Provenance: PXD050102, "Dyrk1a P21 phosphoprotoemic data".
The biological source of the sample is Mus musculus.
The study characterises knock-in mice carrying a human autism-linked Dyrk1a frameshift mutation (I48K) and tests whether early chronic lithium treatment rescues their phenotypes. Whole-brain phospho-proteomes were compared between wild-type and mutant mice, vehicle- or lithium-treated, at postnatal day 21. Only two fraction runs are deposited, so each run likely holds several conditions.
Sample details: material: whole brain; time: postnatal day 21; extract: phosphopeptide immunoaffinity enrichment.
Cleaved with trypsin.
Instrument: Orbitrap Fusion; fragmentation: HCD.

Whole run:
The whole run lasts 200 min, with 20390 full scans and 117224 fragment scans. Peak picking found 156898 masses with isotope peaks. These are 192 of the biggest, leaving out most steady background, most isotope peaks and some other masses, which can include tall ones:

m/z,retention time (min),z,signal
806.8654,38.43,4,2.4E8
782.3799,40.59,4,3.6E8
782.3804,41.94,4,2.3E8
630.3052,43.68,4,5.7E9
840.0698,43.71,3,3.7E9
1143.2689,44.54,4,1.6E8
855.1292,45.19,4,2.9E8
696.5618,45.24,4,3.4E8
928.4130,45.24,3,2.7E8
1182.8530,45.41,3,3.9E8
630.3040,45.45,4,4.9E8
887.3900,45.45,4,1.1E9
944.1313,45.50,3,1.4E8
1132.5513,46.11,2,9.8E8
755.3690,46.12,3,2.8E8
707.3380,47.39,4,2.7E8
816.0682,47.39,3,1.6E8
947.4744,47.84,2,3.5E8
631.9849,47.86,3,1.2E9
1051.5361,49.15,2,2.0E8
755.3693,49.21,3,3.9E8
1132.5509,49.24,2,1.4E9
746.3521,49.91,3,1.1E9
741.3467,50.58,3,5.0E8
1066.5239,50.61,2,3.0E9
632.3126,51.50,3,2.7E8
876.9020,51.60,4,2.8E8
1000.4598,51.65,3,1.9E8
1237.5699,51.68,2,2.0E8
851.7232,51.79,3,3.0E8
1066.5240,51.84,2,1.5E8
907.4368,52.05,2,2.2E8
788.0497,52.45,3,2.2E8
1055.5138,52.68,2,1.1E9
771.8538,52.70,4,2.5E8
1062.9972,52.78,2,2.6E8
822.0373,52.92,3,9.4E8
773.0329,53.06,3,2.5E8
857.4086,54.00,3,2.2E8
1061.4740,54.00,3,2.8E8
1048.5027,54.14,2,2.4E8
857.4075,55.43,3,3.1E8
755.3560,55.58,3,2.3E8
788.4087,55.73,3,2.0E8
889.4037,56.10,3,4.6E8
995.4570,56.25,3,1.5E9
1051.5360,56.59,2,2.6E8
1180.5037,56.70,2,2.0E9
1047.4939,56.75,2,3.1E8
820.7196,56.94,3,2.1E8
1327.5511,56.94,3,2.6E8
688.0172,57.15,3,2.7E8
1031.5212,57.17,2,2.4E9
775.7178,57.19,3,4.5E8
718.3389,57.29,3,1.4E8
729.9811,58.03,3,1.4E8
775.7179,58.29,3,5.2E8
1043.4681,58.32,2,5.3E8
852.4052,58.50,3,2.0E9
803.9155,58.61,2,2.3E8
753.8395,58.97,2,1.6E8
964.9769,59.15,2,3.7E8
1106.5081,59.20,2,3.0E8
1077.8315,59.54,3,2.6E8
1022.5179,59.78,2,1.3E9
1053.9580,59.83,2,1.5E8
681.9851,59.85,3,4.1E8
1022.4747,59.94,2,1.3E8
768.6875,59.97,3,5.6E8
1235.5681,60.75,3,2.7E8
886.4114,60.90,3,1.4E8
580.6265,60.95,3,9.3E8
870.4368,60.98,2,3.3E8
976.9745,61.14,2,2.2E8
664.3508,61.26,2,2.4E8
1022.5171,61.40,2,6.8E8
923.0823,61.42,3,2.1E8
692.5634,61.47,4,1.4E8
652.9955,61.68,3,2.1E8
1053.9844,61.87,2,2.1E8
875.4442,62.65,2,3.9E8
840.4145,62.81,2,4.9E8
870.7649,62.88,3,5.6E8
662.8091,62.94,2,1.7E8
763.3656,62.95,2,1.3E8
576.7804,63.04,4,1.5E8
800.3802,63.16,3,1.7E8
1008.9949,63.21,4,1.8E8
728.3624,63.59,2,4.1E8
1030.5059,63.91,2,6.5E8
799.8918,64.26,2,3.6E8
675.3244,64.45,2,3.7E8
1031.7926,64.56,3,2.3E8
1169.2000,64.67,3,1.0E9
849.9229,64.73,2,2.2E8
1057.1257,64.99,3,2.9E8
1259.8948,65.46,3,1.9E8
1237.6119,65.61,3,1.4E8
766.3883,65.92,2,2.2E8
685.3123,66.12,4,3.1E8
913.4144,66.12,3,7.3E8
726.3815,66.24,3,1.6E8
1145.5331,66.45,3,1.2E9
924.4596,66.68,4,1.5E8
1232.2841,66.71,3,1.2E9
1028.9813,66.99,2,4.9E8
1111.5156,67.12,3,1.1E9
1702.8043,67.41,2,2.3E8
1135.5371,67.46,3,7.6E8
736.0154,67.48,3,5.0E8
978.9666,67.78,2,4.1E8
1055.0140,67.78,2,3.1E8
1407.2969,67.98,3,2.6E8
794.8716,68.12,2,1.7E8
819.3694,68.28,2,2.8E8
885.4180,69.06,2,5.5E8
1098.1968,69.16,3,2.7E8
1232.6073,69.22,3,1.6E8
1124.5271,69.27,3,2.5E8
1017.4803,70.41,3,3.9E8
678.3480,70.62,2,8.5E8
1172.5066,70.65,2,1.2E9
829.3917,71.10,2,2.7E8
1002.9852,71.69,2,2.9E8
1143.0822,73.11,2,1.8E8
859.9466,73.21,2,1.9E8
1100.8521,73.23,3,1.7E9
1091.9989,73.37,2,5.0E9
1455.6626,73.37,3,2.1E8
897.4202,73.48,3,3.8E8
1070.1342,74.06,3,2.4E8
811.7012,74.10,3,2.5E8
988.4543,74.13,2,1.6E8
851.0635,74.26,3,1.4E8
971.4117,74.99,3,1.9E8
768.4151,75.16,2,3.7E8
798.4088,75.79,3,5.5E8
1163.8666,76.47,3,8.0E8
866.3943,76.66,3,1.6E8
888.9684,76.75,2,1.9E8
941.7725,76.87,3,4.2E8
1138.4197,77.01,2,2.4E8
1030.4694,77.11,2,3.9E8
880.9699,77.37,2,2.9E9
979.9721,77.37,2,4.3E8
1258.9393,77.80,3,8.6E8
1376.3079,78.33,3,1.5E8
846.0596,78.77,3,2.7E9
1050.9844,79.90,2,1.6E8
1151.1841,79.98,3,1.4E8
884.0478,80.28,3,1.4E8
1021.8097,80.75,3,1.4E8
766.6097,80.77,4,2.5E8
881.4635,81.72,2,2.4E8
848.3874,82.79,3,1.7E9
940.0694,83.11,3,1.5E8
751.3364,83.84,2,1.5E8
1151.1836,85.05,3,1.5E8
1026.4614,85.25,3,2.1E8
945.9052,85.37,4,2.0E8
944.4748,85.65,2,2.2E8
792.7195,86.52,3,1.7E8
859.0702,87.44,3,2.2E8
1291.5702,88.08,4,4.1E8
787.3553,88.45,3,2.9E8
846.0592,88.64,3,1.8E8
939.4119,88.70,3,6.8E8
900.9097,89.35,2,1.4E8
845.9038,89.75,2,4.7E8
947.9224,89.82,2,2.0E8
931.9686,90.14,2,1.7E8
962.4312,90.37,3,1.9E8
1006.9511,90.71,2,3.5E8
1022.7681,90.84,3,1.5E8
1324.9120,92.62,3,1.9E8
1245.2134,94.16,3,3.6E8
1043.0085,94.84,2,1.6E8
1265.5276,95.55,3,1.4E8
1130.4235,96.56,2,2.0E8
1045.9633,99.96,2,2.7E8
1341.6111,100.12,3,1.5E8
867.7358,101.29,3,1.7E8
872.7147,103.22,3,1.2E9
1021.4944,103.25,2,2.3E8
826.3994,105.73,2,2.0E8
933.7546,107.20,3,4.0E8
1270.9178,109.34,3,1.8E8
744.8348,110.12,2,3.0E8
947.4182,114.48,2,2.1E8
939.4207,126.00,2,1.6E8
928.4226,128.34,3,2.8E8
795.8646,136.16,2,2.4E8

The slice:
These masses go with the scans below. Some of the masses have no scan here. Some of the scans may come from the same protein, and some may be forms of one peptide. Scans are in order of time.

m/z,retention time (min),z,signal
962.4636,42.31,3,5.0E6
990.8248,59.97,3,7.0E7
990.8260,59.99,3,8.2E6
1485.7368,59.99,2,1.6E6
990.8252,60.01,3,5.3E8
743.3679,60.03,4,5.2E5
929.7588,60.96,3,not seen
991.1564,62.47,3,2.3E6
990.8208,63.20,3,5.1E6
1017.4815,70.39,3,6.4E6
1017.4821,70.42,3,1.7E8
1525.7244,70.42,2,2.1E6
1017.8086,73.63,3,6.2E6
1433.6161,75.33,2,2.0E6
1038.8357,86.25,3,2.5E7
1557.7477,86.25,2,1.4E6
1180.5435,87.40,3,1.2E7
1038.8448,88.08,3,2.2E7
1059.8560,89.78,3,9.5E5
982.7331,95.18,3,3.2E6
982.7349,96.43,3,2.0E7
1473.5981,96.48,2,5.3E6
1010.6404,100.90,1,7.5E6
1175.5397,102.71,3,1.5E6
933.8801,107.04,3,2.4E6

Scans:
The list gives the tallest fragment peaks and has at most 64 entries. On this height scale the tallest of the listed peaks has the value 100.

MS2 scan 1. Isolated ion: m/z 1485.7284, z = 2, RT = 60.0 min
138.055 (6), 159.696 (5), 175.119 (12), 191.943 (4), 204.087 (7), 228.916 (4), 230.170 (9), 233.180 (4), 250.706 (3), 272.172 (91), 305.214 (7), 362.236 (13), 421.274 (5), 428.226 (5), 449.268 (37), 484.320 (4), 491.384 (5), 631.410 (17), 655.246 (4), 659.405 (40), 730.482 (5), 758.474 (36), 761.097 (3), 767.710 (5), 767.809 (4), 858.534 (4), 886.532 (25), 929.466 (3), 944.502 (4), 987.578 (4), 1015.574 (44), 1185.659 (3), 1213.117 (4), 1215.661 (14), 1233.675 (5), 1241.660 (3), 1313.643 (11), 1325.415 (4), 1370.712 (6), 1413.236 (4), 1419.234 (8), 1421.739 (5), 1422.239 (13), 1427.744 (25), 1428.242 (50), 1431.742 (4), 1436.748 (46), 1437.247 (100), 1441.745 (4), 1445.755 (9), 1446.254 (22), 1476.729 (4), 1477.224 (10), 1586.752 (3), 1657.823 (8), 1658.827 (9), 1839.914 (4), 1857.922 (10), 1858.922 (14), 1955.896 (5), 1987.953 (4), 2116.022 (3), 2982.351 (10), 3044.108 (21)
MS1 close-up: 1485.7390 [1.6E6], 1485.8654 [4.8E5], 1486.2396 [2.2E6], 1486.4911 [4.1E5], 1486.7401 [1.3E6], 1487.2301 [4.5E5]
Candidate sequences:
  (tmtpro)-GSPIVQEPEEASEPK(tmtpro)EESS(ph)PR (very likely)
Explained peaks:
- 175.119: y1
- 272.172: y2
- 305.214: whole tag
- 362.236: b1
- 421.274: a2
- 428.226: y4-98
- 449.268: b2
- 631.410: a4
- 655.246: y5
- 659.405: b4
- 730.482: a5
- 758.474: b5
- 858.534: a6
- 886.532: b6
- 929.466: y14-98^2
- 987.578: a7
- 1015.574: b7
- 1215.661: y8-98
- 1241.660: b9
- 1313.643: y8
- 1370.712: b10
- 1431.742: y10-98
- 1436.748: p-98^2
- 1437.247: p-98^2 isotope
- 1441.745: b11
- 1476.729: p-18^2
- 1477.224: p-17^2
- 1657.823: b13
- 1658.827: b13 isotope
- 1857.922: y14-98
- 1858.922: y14-98 isotope
- 1955.896: y14

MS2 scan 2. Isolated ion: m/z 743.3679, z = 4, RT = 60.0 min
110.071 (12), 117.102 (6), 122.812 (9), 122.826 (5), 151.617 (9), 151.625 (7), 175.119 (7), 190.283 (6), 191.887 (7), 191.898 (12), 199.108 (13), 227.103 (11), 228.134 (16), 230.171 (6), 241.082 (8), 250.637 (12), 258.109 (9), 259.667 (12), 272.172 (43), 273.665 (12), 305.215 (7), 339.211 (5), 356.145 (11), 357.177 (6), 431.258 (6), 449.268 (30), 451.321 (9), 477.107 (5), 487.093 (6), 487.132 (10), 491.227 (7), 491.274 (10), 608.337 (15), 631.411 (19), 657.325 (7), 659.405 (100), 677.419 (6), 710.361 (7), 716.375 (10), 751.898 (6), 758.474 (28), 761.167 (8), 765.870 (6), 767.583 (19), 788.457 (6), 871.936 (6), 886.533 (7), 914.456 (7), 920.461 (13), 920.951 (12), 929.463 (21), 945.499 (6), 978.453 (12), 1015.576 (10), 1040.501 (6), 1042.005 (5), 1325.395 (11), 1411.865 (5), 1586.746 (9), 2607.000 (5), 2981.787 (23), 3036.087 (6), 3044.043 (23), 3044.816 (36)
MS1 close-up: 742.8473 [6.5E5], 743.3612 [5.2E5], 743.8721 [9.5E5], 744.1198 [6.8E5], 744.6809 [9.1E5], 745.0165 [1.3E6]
The same neutral mass as scan 1, in a different charge state and at about the same time. The peaks in common include that scan's b2, b4, b5, b6, b7, y1 and y2.
Candidate sequences:
  (tmtpro)-GSPIVQEPEEASEPK(tmtpro)EESS(ph)PR (very likely)
  (tmtpro)-GSPIVQEPEEASEPK(tmtpro)EES(ph)SPR (long shot)
Explained peaks, assuming the first:
- 175.119: y1
- 272.172: y2
- 305.215: whole tag
- 356.145: internal EPE
- 357.177: internal VQE
- 431.258: b2-18
- 449.268: b2
- 608.337: y8-98^2
- 631.411: a4
- 657.325: y8^2
- 659.405: b4
- 716.375: y10-98^2
- 751.898: y11-98^2
- 758.474: b5
- 886.533: b6
- 929.463: y14-98^2
- 978.453: y14^2
- 1015.576: b7

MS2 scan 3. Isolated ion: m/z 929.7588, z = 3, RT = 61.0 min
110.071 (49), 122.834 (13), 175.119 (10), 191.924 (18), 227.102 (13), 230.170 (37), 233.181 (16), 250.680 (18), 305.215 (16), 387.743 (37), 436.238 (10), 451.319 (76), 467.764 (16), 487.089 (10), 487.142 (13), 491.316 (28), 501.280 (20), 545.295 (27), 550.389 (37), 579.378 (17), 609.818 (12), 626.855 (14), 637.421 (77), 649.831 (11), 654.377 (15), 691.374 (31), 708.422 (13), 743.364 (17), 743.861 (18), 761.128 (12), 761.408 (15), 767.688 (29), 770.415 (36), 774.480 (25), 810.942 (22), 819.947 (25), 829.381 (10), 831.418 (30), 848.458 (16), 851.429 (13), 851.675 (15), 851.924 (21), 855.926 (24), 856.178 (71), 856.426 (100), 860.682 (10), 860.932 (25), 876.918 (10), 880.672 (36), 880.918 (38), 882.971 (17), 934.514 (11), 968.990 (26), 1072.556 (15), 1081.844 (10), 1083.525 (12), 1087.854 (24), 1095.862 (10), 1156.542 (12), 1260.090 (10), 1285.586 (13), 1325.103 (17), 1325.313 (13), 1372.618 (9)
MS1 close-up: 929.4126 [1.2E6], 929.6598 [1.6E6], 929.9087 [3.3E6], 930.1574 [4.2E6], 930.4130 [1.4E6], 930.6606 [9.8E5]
Candidate sequences:
  (tmtpro)-SVYSGQDDESPESS(ph)PEEQK(tmtpro) with an M+1 precursor (likely)
  (tmtpro)-SVYSGQDDESPES(ph)SPEEQK(tmtpro) with an M+1 precursor (long shot)
Explained peaks, assuming the first:
- 305.215: whole tag
- 451.319: y1
- 467.764: y5^2
- 491.316: b2
- 579.378: y2
- 654.377: b3
- 708.422: y3
- 934.514: y5
- 1156.542: b8
- 1285.586: b9
- 1372.618: b10

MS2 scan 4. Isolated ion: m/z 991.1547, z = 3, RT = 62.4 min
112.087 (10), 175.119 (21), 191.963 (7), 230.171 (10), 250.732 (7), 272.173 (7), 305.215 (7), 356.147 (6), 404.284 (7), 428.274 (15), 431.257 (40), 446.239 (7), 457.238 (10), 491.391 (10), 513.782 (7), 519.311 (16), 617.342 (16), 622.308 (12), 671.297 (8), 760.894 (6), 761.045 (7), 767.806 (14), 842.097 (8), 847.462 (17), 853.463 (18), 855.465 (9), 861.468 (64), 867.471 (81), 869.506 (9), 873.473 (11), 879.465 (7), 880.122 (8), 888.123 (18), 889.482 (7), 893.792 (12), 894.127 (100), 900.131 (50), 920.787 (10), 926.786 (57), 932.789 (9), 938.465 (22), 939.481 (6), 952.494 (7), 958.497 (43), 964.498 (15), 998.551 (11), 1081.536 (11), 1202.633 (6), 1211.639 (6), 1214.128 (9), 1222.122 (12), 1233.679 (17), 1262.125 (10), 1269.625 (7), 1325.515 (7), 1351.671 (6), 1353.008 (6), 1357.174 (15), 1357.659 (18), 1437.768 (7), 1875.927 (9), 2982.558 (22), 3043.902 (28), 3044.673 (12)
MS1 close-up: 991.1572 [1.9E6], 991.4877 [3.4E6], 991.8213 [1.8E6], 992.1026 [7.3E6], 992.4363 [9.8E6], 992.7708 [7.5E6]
Candidate sequences:
  (tmtpro)-GS(ph)PIVQ(deam)EPEEASEPK(tmtpro)EESSPR (very likely)
Explained peaks:
- 112.087: immonium R-17
- 175.119: y1
- 272.173: y2
- 305.215: whole tag
- 356.147: internal Q(deam)EP
- 431.257: b2-98
- 446.239: y4
- 617.342: y8^2
- 760.894: y11^2
- 869.506: b6-98
- 938.465: y14^2
- 958.497: p-98^3
- 998.551: b7-98
- 1222.122: y19^2
- 1233.679: y8
- 1875.927: y14

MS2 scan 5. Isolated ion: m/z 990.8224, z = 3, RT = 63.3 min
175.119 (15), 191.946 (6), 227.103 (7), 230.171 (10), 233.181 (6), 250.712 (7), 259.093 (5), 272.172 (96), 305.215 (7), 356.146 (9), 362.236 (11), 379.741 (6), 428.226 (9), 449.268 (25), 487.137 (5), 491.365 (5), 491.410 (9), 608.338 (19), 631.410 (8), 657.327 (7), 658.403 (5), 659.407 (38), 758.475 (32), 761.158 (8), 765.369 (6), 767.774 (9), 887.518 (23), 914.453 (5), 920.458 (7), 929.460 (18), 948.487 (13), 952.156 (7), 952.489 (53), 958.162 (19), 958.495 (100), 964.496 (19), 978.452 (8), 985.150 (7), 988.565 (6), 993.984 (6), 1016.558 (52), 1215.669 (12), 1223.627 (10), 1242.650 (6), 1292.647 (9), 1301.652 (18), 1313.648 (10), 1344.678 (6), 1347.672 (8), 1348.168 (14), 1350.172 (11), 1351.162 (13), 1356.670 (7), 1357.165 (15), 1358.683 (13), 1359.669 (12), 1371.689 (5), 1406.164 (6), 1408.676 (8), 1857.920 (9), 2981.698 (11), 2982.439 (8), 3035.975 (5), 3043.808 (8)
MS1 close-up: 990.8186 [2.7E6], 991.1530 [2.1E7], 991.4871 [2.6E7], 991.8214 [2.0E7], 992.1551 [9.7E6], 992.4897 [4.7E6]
The same neutral mass as scan 2, at another charge, but 3 min later. Recurring here: that scan's b2, b4, b5, y1, y2, y8^2 and y14^2.
Candidate sequences:
  (tmtpro)-GSPIVQEPEEASEPK(tmtpro)EESS(ph)PR (very likely)
  (tmtpro)-GSPIVQEPEEASEPK(tmtpro)EES(ph)SPR (long shot)
Explained peaks, assuming the first:
- 175.119: y1
- 272.172: y2
- 305.215: whole tag
- 356.146: internal EPE
- 362.236: b1
- 428.226: y4-98
- 449.268: b2
- 608.338: y8-98^2
- 631.410: a4
- 657.327: y8^2
- 659.407: b4
- 758.475: b5
- 765.369: y10^2
- 929.460: y14-98^2
- 958.162: p-98^3
- 978.452: y14^2
- 985.150: p-17^3
- 993.984: y15-98^2
- 1215.669: y8-98
- 1313.648: y8
- 1857.920: y14-98

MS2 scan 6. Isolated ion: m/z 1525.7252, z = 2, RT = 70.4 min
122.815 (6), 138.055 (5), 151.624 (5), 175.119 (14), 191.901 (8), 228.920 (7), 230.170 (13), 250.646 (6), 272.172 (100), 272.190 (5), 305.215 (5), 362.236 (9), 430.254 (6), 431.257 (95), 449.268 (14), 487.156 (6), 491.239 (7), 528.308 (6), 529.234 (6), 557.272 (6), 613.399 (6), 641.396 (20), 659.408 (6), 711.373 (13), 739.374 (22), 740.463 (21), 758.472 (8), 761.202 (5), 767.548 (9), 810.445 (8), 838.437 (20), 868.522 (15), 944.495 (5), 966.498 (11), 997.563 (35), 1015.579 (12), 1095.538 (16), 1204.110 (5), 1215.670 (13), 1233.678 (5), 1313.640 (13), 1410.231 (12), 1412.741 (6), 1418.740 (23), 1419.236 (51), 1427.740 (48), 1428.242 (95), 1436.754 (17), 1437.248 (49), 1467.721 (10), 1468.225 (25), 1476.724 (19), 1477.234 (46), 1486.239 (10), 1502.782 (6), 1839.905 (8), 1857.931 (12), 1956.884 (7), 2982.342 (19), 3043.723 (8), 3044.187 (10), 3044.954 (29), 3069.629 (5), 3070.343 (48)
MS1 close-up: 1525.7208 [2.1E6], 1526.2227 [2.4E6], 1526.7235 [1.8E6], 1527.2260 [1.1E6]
Compared with scan 5, this peptide measures about 79.99 Da heavier. Recurring here: that scan's b1, y1, y2 and y8.
Candidate sequences:
  (tmtpro)-GS(ph)PIVQEPEEASEPK(tmtpro)EESS(ph)PR (very likely)
  (tmtpro)-GS(ph)PIVQEPEEASEPK(tmtpro)EES(ph)SPR (long shot)
Explained peaks, assuming the first:
- 175.119: y1
- 272.172: y2
- 305.215: whole tag
- 362.236: b1
- 431.257: b2-98
- 528.308: b3-98
- 529.234: b2
- 557.272: y5-98
- 641.396: b4-98
- 659.408: internal EPK(tmtpro)
- 711.373: a4
- 739.374: b4
- 740.463: b5-98
- 810.445: a5
- 838.437: b5
- 868.522: b6-98
- 966.498: b6
- 997.563: b7-98
- 1095.538: b7
- 1215.670: y8-98
- 1313.640: y8
- 1476.724: p-98^2
- 1477.234: p-98^2 isotope
- 1502.782: y11-98
- 1857.931: y14-98

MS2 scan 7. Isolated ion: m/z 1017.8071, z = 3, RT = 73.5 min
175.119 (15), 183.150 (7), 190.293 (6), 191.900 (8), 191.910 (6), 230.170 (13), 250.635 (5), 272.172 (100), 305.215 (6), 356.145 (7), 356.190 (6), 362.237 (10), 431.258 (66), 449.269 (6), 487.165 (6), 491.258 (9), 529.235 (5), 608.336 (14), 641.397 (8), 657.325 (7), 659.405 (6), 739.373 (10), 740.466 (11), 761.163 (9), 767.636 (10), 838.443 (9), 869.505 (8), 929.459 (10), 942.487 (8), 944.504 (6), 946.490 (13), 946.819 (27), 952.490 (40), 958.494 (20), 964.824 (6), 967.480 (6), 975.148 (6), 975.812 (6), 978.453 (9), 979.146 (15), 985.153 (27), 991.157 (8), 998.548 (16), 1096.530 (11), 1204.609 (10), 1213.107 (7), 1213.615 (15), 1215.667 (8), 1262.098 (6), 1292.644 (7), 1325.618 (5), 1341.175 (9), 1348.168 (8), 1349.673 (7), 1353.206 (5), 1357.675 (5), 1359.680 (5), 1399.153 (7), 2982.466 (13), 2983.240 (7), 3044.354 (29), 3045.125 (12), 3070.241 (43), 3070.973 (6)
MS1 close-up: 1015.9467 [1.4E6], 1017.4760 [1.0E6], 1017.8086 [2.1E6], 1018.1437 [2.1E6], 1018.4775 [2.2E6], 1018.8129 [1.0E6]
Relative to scan 4, the neutral mass is about 79.96 Da heavier. The peaks in common include that scan's y1 and y2. Moved by the same mass, divided by the ion's charge: scan 4's y8^2 to 657.325, y14^2 to 978.453, y19^2 to 1262.098.
Candidate sequences:
  (tmtpro)-GS(ph)PIVQ(deam)EPEEASEPK(tmtpro)EES(ph)SPR (very likely)
Explained peaks:
- 175.119: y1
- 272.172: y2
- 305.215: whole tag
- 356.145: internal Q(deam)EP
- 362.237: b1
- 431.258: b2-98
- 529.235: b2
- 608.336: y8-98^2
- 641.397: b4-98
- 657.325: y8^2
- 659.405: internal EPK(tmtpro)
- 739.373: b4
- 740.466: b5-98
- 838.443: b5
- 869.505: b6-98
- 929.459: y14-98^2
- 967.480: b6
- 978.453: y14^2
- 985.153: p-98^3
- 998.548: b7-98
- 1096.530: b7
- 1213.107: y19-98^2
- 1213.615: y19-98^2 isotope
- 1215.667: y8-98
- 1262.098: y19^2

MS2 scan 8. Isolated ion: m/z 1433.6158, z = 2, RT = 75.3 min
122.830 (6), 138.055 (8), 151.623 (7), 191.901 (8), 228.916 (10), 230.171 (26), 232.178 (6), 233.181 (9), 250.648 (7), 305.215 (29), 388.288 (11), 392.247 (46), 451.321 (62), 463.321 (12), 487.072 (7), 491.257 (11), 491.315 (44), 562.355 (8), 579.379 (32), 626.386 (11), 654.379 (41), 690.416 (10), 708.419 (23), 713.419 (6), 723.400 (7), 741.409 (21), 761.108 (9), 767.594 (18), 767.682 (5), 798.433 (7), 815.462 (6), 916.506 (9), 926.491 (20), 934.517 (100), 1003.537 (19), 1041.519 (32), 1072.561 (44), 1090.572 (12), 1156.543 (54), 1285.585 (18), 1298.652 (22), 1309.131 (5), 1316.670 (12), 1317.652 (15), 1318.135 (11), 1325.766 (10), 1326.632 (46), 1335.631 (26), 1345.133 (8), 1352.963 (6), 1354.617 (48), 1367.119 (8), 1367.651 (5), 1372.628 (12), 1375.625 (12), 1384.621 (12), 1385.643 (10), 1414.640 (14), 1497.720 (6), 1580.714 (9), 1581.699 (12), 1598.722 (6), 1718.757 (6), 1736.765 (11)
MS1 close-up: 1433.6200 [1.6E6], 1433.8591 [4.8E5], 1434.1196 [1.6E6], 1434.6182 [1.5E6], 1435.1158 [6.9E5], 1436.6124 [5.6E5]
Candidate sequences:
  (tmtpro)-SVYSGQDDES(ph)PESS(ph)PEEQK(tmtpro) (near certain)
Explained peaks:
- 305.215: whole tag
- 392.247: b1
- 451.321: y1
- 463.321: a2
- 491.315: b2
- 562.355: y2-17
- 579.379: y2
- 626.386: a3
- 654.379: b3
- 690.416: y3-18
- 708.419: y3
- 713.419: a4
- 723.400: b4-18
- 741.409: b4
- 798.433: b5
- 916.506: y5-18
- 926.491: b6
- 934.517: y5
- 1003.537: y6-98
- 1041.519: b7
- 1090.572: y7-98
- 1156.543: b8
- 1285.585: b9
- 1316.670: y9-98
- 1354.617: b10-98
- 1384.621: p-98^2
- 1414.640: y9
- 1580.714: b12-98

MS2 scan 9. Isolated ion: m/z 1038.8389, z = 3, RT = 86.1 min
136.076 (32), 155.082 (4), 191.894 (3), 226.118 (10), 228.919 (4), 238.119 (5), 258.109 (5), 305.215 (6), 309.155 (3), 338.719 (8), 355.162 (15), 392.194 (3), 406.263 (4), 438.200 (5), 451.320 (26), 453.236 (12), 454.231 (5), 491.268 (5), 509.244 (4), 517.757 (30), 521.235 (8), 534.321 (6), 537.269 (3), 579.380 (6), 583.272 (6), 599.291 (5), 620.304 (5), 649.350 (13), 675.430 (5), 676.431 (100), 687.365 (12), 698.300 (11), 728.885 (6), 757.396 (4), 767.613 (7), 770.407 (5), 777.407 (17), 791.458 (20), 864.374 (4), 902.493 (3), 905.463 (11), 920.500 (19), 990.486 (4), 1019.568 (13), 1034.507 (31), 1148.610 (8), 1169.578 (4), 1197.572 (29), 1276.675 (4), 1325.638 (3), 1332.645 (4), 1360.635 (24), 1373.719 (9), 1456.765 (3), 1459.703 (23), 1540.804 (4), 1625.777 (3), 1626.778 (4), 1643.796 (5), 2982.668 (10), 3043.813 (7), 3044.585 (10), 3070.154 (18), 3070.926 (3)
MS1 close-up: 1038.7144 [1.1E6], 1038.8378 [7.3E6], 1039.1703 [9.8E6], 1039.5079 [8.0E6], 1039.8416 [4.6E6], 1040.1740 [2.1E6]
Candidate sequences:
  (tmtpro)-TQDQQEYYVTT(ph)PGAEVEDPQK(tmtpro) (very likely)
Explained peaks:
- 136.076: immonium Y
- 155.082: internal PG
- 226.118: internal PQ
- 258.109: internal QE
- 305.215: whole tag
- 338.719: y3^2
- 355.162: internal PGAE
- 406.263: b1
- 451.320: y1
- 454.231: internal PGAEV
- 534.321: b2
- 579.380: y2
- 583.272: internal PGAEVE
- 649.350: b3
- 676.431: y3
- 687.365: y10^2
- 728.885: y11-98^2
- 777.407: b4
- 791.458: y4
- 902.493: y5-18
- 905.463: b5
- 920.500: y5
- 1019.568: y6
- 1034.507: b6
- 1148.610: y7
- 1169.578: a7
- 1197.572: b7
- 1276.675: y9
- 1332.645: a8
- 1360.635: b8
- 1373.719: y10
- 1456.765: y11-98
- 1459.703: b9
- 1643.796: b11-98

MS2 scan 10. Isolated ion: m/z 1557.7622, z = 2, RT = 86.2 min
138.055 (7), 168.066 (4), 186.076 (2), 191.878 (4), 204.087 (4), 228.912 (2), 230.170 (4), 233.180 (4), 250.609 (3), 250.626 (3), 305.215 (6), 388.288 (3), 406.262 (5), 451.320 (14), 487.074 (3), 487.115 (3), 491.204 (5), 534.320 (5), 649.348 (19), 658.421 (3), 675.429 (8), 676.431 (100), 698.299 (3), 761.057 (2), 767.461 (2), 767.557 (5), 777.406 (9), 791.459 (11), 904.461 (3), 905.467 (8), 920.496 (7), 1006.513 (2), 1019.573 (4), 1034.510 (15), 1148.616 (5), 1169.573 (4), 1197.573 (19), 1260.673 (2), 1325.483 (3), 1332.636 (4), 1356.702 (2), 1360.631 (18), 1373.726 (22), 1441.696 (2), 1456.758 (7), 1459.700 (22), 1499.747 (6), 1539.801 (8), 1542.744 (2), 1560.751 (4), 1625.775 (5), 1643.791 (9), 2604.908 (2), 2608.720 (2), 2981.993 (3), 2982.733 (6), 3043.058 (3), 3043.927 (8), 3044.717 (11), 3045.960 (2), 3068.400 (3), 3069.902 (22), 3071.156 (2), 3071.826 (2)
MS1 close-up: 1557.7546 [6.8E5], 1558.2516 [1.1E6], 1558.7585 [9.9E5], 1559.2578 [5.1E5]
The same neutral mass as scan 9, at another charge and at about the same time. Recurring here: that scan's b9, y1, y3, y4, y5, y6, y7 and y10.
Candidate sequences:
  (tmtpro)-TQDQQEYYVTT(ph)PGAEVEDPQK(tmtpro) (very likely)
Explained peaks:
- 305.215: whole tag
- 406.262: b1
- 451.320: y1
- 534.320: b2
- 649.348: b3
- 658.421: y3-18
- 676.431: y3
- 777.406: b4
- 791.459: y4
- 905.467: b5
- 920.496: y5
- 1006.513: a6
- 1019.573: y6
- 1034.510: b6
- 1148.616: y7
- 1169.573: a7
- 1197.573: b7
- 1332.636: a8
- 1356.702: y10-17
- 1360.631: b8
- 1373.726: y10
- 1441.696: b9-18
- 1456.758: y11-98
- 1459.700: b9
- 1542.744: b10-18
- 1560.751: b10
- 1643.791: b11-98

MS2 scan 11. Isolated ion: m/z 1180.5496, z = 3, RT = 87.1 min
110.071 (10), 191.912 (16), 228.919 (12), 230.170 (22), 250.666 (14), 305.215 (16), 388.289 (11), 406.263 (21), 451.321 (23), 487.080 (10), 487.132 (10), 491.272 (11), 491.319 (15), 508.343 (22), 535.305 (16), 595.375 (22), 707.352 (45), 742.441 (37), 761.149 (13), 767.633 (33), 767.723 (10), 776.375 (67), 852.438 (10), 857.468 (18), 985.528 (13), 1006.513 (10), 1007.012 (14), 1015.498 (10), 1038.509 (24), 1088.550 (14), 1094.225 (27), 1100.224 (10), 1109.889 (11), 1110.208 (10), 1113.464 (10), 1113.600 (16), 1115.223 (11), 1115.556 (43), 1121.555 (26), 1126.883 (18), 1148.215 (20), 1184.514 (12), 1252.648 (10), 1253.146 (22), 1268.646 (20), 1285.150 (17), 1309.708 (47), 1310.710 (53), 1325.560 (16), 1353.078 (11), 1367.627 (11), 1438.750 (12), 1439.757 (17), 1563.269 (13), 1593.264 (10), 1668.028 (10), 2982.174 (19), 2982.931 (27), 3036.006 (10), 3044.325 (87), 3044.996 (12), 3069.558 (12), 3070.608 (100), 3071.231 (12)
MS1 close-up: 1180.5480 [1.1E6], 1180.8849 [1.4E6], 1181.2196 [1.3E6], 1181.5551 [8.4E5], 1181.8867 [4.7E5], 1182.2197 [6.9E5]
Candidate sequences:
  (tmtpro)-TEGDS(ph)PAAALS(ph)PQM(ox)HQEPVQQDFSGK(tmtpro) (near certain)
Explained peaks:
- 110.071: immonium H
- 305.215: whole tag
- 406.263: b1
- 451.321: y1
- 491.319: y2-17
- 508.343: y2
- 535.305: b2
- 595.375: y3
- 707.352: b4
- 742.441: y4
- 776.375: b5-98
- 852.438: y12^2
- 857.468: y5
- 985.528: y6
- 1006.513: y15-64^2
- 1007.012: y15-64^2 isotope
- 1015.498: b8-98
- 1038.509: y15^2
- 1184.514: b9
- 1309.708: y9
- 1310.710: y9 isotope
- 1438.750: y10
- 1439.757: y10 isotope

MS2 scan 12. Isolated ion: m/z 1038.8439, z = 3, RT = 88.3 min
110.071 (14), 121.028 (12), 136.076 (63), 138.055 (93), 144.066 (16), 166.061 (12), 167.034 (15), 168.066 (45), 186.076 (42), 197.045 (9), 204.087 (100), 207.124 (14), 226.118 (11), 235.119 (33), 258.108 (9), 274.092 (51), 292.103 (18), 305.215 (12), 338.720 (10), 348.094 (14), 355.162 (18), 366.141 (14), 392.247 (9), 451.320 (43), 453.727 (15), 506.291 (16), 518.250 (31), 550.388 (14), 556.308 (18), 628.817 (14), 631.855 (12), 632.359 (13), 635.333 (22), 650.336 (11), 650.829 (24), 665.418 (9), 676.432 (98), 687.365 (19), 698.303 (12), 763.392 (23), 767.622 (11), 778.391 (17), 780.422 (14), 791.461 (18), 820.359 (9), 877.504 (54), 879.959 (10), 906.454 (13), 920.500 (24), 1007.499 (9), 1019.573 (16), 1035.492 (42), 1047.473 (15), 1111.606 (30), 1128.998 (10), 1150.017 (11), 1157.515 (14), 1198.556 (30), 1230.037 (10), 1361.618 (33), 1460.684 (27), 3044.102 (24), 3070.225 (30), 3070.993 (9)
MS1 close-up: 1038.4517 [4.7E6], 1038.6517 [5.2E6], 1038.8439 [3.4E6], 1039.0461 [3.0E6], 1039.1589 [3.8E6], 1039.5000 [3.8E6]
The same neutral mass as scan 10, in a different charge state, but 2 min later. A modification may sit on another residue here, which would move the fragments between the two sites. Recurring here: that scan's y1, y3, y4, y5 and y6.
Candidate sequences:
  (tmtpro)-TQDQQEY(ph)YVTTPGAEVEDPQK(tmtpro) (likely)
  (tmtpro)-TQDQQEYY(ph)VTTPGAEVEDPQK(tmtpro) (long shot)
Explained peaks, assuming the first:
- 136.076: immonium Y
- 305.215: whole tag
- 338.720: y3^2
- 451.320: y1
- 676.432: y3
- 687.365: y10^2
- 791.461: y4
- 920.500: y5
- 1019.573: y6

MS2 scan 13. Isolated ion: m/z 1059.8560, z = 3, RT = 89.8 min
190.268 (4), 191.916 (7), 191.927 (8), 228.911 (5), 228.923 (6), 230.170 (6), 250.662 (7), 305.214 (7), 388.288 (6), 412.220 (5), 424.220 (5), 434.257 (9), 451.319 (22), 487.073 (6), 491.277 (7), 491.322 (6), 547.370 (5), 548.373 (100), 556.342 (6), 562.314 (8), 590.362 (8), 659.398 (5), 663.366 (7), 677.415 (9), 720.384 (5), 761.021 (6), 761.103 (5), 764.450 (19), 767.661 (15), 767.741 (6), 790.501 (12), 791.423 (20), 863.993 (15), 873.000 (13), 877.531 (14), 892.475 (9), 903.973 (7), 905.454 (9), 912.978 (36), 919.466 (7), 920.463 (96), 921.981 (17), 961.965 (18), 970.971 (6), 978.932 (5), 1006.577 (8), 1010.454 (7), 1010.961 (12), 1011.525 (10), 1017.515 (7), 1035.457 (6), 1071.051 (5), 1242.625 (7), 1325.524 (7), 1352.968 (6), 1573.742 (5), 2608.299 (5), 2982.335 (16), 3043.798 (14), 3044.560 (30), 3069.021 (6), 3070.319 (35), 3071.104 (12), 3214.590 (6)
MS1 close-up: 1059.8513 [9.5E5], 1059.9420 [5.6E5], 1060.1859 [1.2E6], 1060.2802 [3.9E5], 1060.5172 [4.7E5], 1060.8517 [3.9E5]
Candidate sequences:
  (tmtpro)-EGATGAEPPQTETTSES(ph)LELSEPK(tmtpro) with an M+1 precursor (long shot)
  (tmtpro)-EGATGAEPPQTETTS(ph)ESLELSEPK(tmtpro) with an M+1 precursor (long shot)
  (tmtpro)-EGATGAEPPQTETT(ph)SESLELSEPK(tmtpro) with an M+1 precursor (long shot)
  (tmtpro)-EGATGAEPPQTET(ph)TSESLELSEPK(tmtpro) with an M+1 precursor (long shot)
Explained peaks, assuming the first:
- 305.214: whole tag
- 424.220: internal PPQT
- 434.257: b1
- 451.319: y1
- 491.277: b2
- 548.373: y2
- 562.314: b3
- 659.398: y3-18
- 663.366: b4
- 677.415: y3
- 720.384: b5
- 764.450: y4
- 791.423: b6
- 877.531: y5
- 920.463: b7
- 1006.577: y6
- 1017.515: b8
- 1242.625: b10

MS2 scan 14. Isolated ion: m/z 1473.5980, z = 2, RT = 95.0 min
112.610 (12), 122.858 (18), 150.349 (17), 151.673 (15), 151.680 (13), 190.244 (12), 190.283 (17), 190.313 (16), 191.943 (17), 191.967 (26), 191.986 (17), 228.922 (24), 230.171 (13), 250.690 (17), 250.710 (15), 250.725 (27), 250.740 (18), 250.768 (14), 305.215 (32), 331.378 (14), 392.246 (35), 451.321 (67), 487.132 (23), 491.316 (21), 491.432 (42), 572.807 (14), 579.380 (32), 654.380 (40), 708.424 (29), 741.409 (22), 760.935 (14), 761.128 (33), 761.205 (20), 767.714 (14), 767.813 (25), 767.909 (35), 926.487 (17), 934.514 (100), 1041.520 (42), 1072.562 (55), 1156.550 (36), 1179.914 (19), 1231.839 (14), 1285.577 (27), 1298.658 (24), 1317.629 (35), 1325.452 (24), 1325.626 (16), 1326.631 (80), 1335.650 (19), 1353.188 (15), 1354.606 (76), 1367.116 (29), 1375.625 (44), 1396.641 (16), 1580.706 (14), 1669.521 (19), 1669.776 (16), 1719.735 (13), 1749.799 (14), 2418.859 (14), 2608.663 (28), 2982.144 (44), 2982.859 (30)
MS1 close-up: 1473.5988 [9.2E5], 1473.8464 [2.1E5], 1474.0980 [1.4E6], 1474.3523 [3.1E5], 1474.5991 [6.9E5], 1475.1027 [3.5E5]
Compared with scan 8, the neutral mass is about 79.96 Da heavier. The peaks in common include scan 8's b6, b7, b8, b9, y1, y2, y3 and y5.
Candidate sequences:
  (tmtpro)-SVYSGQDDES(ph)PES(ph)S(ph)PEEQK(tmtpro) (near certain)
Explained peaks:
- 305.215: whole tag
- 392.246: b1
- 451.321: y1
- 491.316: b2
- 579.380: y2
- 654.380: b3
- 708.424: y3
- 741.409: b4
- 926.487: b6
- 934.514: y5
- 1041.520: b7
- 1156.550: b8
- 1285.577: b9
- 1354.606: b10-98
- 1396.641: y9-98
- 1580.706: b12-98

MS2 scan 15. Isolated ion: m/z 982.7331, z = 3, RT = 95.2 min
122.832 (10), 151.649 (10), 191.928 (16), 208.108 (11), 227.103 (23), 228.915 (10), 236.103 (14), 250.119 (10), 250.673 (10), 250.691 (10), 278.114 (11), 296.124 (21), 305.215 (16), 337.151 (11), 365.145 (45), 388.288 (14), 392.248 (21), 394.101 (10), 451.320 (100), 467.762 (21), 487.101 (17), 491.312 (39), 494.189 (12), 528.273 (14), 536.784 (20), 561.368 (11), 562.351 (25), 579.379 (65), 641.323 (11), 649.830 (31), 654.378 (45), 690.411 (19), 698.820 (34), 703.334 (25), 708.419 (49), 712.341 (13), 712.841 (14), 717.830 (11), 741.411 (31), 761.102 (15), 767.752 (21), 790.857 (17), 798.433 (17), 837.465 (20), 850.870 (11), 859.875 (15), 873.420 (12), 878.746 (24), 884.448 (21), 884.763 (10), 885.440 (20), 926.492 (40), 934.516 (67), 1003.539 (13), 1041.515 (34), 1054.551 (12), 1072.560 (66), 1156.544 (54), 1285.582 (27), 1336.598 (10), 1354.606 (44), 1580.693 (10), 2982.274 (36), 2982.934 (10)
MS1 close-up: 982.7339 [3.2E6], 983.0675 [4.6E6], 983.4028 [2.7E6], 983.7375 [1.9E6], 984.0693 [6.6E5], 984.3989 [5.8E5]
The same neutral mass as scan 14, at another charge and at about the same time. Recurring here: that scan's b6, b7, b8, b9, y1, y2, y3 and y5.
Candidate sequences:
  (tmtpro)-SVYSGQDDES(ph)PES(ph)S(ph)PEEQK(tmtpro) (near certain)
Explained peaks:
- 227.103: internal PE
- 305.215: whole tag
- 392.248: b1
- 394.101: internal ES(ph)P
- 451.320: y1
- 467.762: y5^2
- 491.312: b2
- 561.368: y2-18
- 562.351: y2-17
- 579.379: y2
- 654.378: b3
- 690.411: y3-18
- 698.820: y9-98^2
- 708.419: y3
- 741.411: b4
- 798.433: b5
- 837.465: y4
- 926.492: b6
- 934.516: y5
- 1003.539: y6-98
- 1041.515: b7
- 1156.544: b8
- 1285.582: b9
- 1354.606: b10-98
- 1580.693: b12-98

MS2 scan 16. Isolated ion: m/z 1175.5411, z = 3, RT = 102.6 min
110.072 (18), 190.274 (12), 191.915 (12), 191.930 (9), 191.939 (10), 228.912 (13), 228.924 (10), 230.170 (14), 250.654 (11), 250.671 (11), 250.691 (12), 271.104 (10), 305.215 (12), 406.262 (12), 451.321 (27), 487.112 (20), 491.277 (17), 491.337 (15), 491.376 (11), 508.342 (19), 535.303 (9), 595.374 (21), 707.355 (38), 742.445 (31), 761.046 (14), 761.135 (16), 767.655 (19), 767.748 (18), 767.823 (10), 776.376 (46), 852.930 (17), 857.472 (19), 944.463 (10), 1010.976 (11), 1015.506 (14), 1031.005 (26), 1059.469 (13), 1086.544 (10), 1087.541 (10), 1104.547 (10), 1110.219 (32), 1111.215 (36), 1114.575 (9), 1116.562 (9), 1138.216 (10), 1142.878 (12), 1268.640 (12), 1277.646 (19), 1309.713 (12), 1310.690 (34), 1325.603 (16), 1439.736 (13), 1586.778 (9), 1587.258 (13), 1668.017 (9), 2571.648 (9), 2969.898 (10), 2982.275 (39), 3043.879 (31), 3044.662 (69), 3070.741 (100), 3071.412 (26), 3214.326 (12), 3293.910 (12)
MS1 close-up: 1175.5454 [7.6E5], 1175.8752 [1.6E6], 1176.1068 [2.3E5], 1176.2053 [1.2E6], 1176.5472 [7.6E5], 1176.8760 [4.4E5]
Candidate sequences:
  (tmtpro)-TEGDS(ph)PAAALS(ph)PQMHQEPVQQ(deam)DFSGK(tmtpro) (toss-up)
  (tmtpro)-TEGDS(ph)PAAALS(ph)PQMHQEPVQ(deam)QDFSGK(tmtpro) (toss-up)
Explained peaks, assuming the first:
- 110.072: immonium H
- 305.215: whole tag
- 406.262: b1
- 451.321: y1
- 508.342: y2
- 535.303: b2
- 595.374: y3
- 707.355: b4
- 742.445: y4
- 776.376: b5-98
- 852.930: y12^2
- 857.472: y5
- 944.463: b7-98
- 1015.506: b8-98
- 1031.005: y15^2
- 1086.544: b9-98
- 1087.541: b9-98 isotope
- 1114.575: y7
- 1142.878: p-98^3
- 1310.690: y9
- 1439.736: y10

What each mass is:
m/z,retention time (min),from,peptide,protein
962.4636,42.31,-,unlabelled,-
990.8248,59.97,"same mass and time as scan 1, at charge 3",(tmtpro)-GSPIVQEPEEASEPK(tmtpro)EESS(ph)PR,Ank2
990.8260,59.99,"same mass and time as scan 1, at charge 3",(tmtpro)-GSPIVQEPEEASEPK(tmtpro)EESS(ph)PR,Ank2
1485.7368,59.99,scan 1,(tmtpro)-GSPIVQEPEEASEPK(tmtpro)EESS(ph)PR,Ank2
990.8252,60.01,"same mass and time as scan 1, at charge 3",(tmtpro)-GSPIVQEPEEASEPK(tmtpro)EESS(ph)PR,Ank2
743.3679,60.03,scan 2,(tmtpro)-GSPIVQEPEEASEPK(tmtpro)EESS(ph)PR (site uncertain),Ank2
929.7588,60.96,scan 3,(tmtpro)-SVYSGQDDESPESS(ph)PEEQK(tmtpro) with an M+1 precursor (site uncertain),Ank2
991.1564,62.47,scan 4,(tmtpro)-GS(ph)PIVQ(deam)EPEEASEPK(tmtpro)EESSPR,Ank2
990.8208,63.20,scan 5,(tmtpro)-GSPIVQEPEEASEPK(tmtpro)EESS(ph)PR (site uncertain),Ank2
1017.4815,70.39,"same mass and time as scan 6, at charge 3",(tmtpro)-GS(ph)PIVQEPEEASEPK(tmtpro)EESS(ph)PR (site uncertain),Ank2
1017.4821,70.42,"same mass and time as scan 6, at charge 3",(tmtpro)-GS(ph)PIVQEPEEASEPK(tmtpro)EESS(ph)PR (site uncertain),Ank2
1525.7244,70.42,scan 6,(tmtpro)-GS(ph)PIVQEPEEASEPK(tmtpro)EESS(ph)PR (site uncertain),Ank2
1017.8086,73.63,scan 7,(tmtpro)-GS(ph)PIVQ(deam)EPEEASEPK(tmtpro)EES(ph)SPR,Ank2
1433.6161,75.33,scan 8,(tmtpro)-SVYSGQDDES(ph)PESS(ph)PEEQK(tmtpro),Ank2
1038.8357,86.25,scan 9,(tmtpro)-TQDQQEYYVTT(ph)PGAEVEDPQK(tmtpro),Ank2
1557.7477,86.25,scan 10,(tmtpro)-TQDQQEYYVTT(ph)PGAEVEDPQK(tmtpro),Ank2
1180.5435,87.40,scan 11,(tmtpro)-TEGDS(ph)PAAALS(ph)PQM(ox)HQEPVQQDFSGK(tmtpro),Ank2
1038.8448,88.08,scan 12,(tmtpro)-TQDQQEY(ph)YVTTPGAEVEDPQK(tmtpro) (site uncertain),Ank2
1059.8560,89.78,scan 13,(tmtpro)-EGATGAEPPQTETTSES(ph)LELSEPK(tmtpro) with an M+1 precursor (site uncertain),Ank2
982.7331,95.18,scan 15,(tmtpro)-SVYSGQDDES(ph)PES(ph)S(ph)PEEQK(tmtpro),Ank2
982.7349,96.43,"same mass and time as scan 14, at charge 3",(tmtpro)-SVYSGQDDES(ph)PES(ph)S(ph)PEEQK(tmtpro),Ank2
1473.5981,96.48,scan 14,(tmtpro)-SVYSGQDDES(ph)PES(ph)S(ph)PEEQK(tmtpro),Ank2
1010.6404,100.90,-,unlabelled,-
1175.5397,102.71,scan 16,(tmtpro)-TEGDS(ph)PAAALS(ph)PQMHQEPVQQ(deam)DFSGK(tmtpro) (uncertain),Ank2
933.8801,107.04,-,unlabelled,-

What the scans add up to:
- Scans 1, 2, 3, 4, 5, 6, 7, 8, 9, 10, 11, 12, 13, 14, 15 and 16: 5 peptides of Ankyrin-2 (Ank2, Q8C8R3). These scans cover residues 3106-3129, 3217-3235, 3682-3728 and 3763-3783 of its 3898 residues.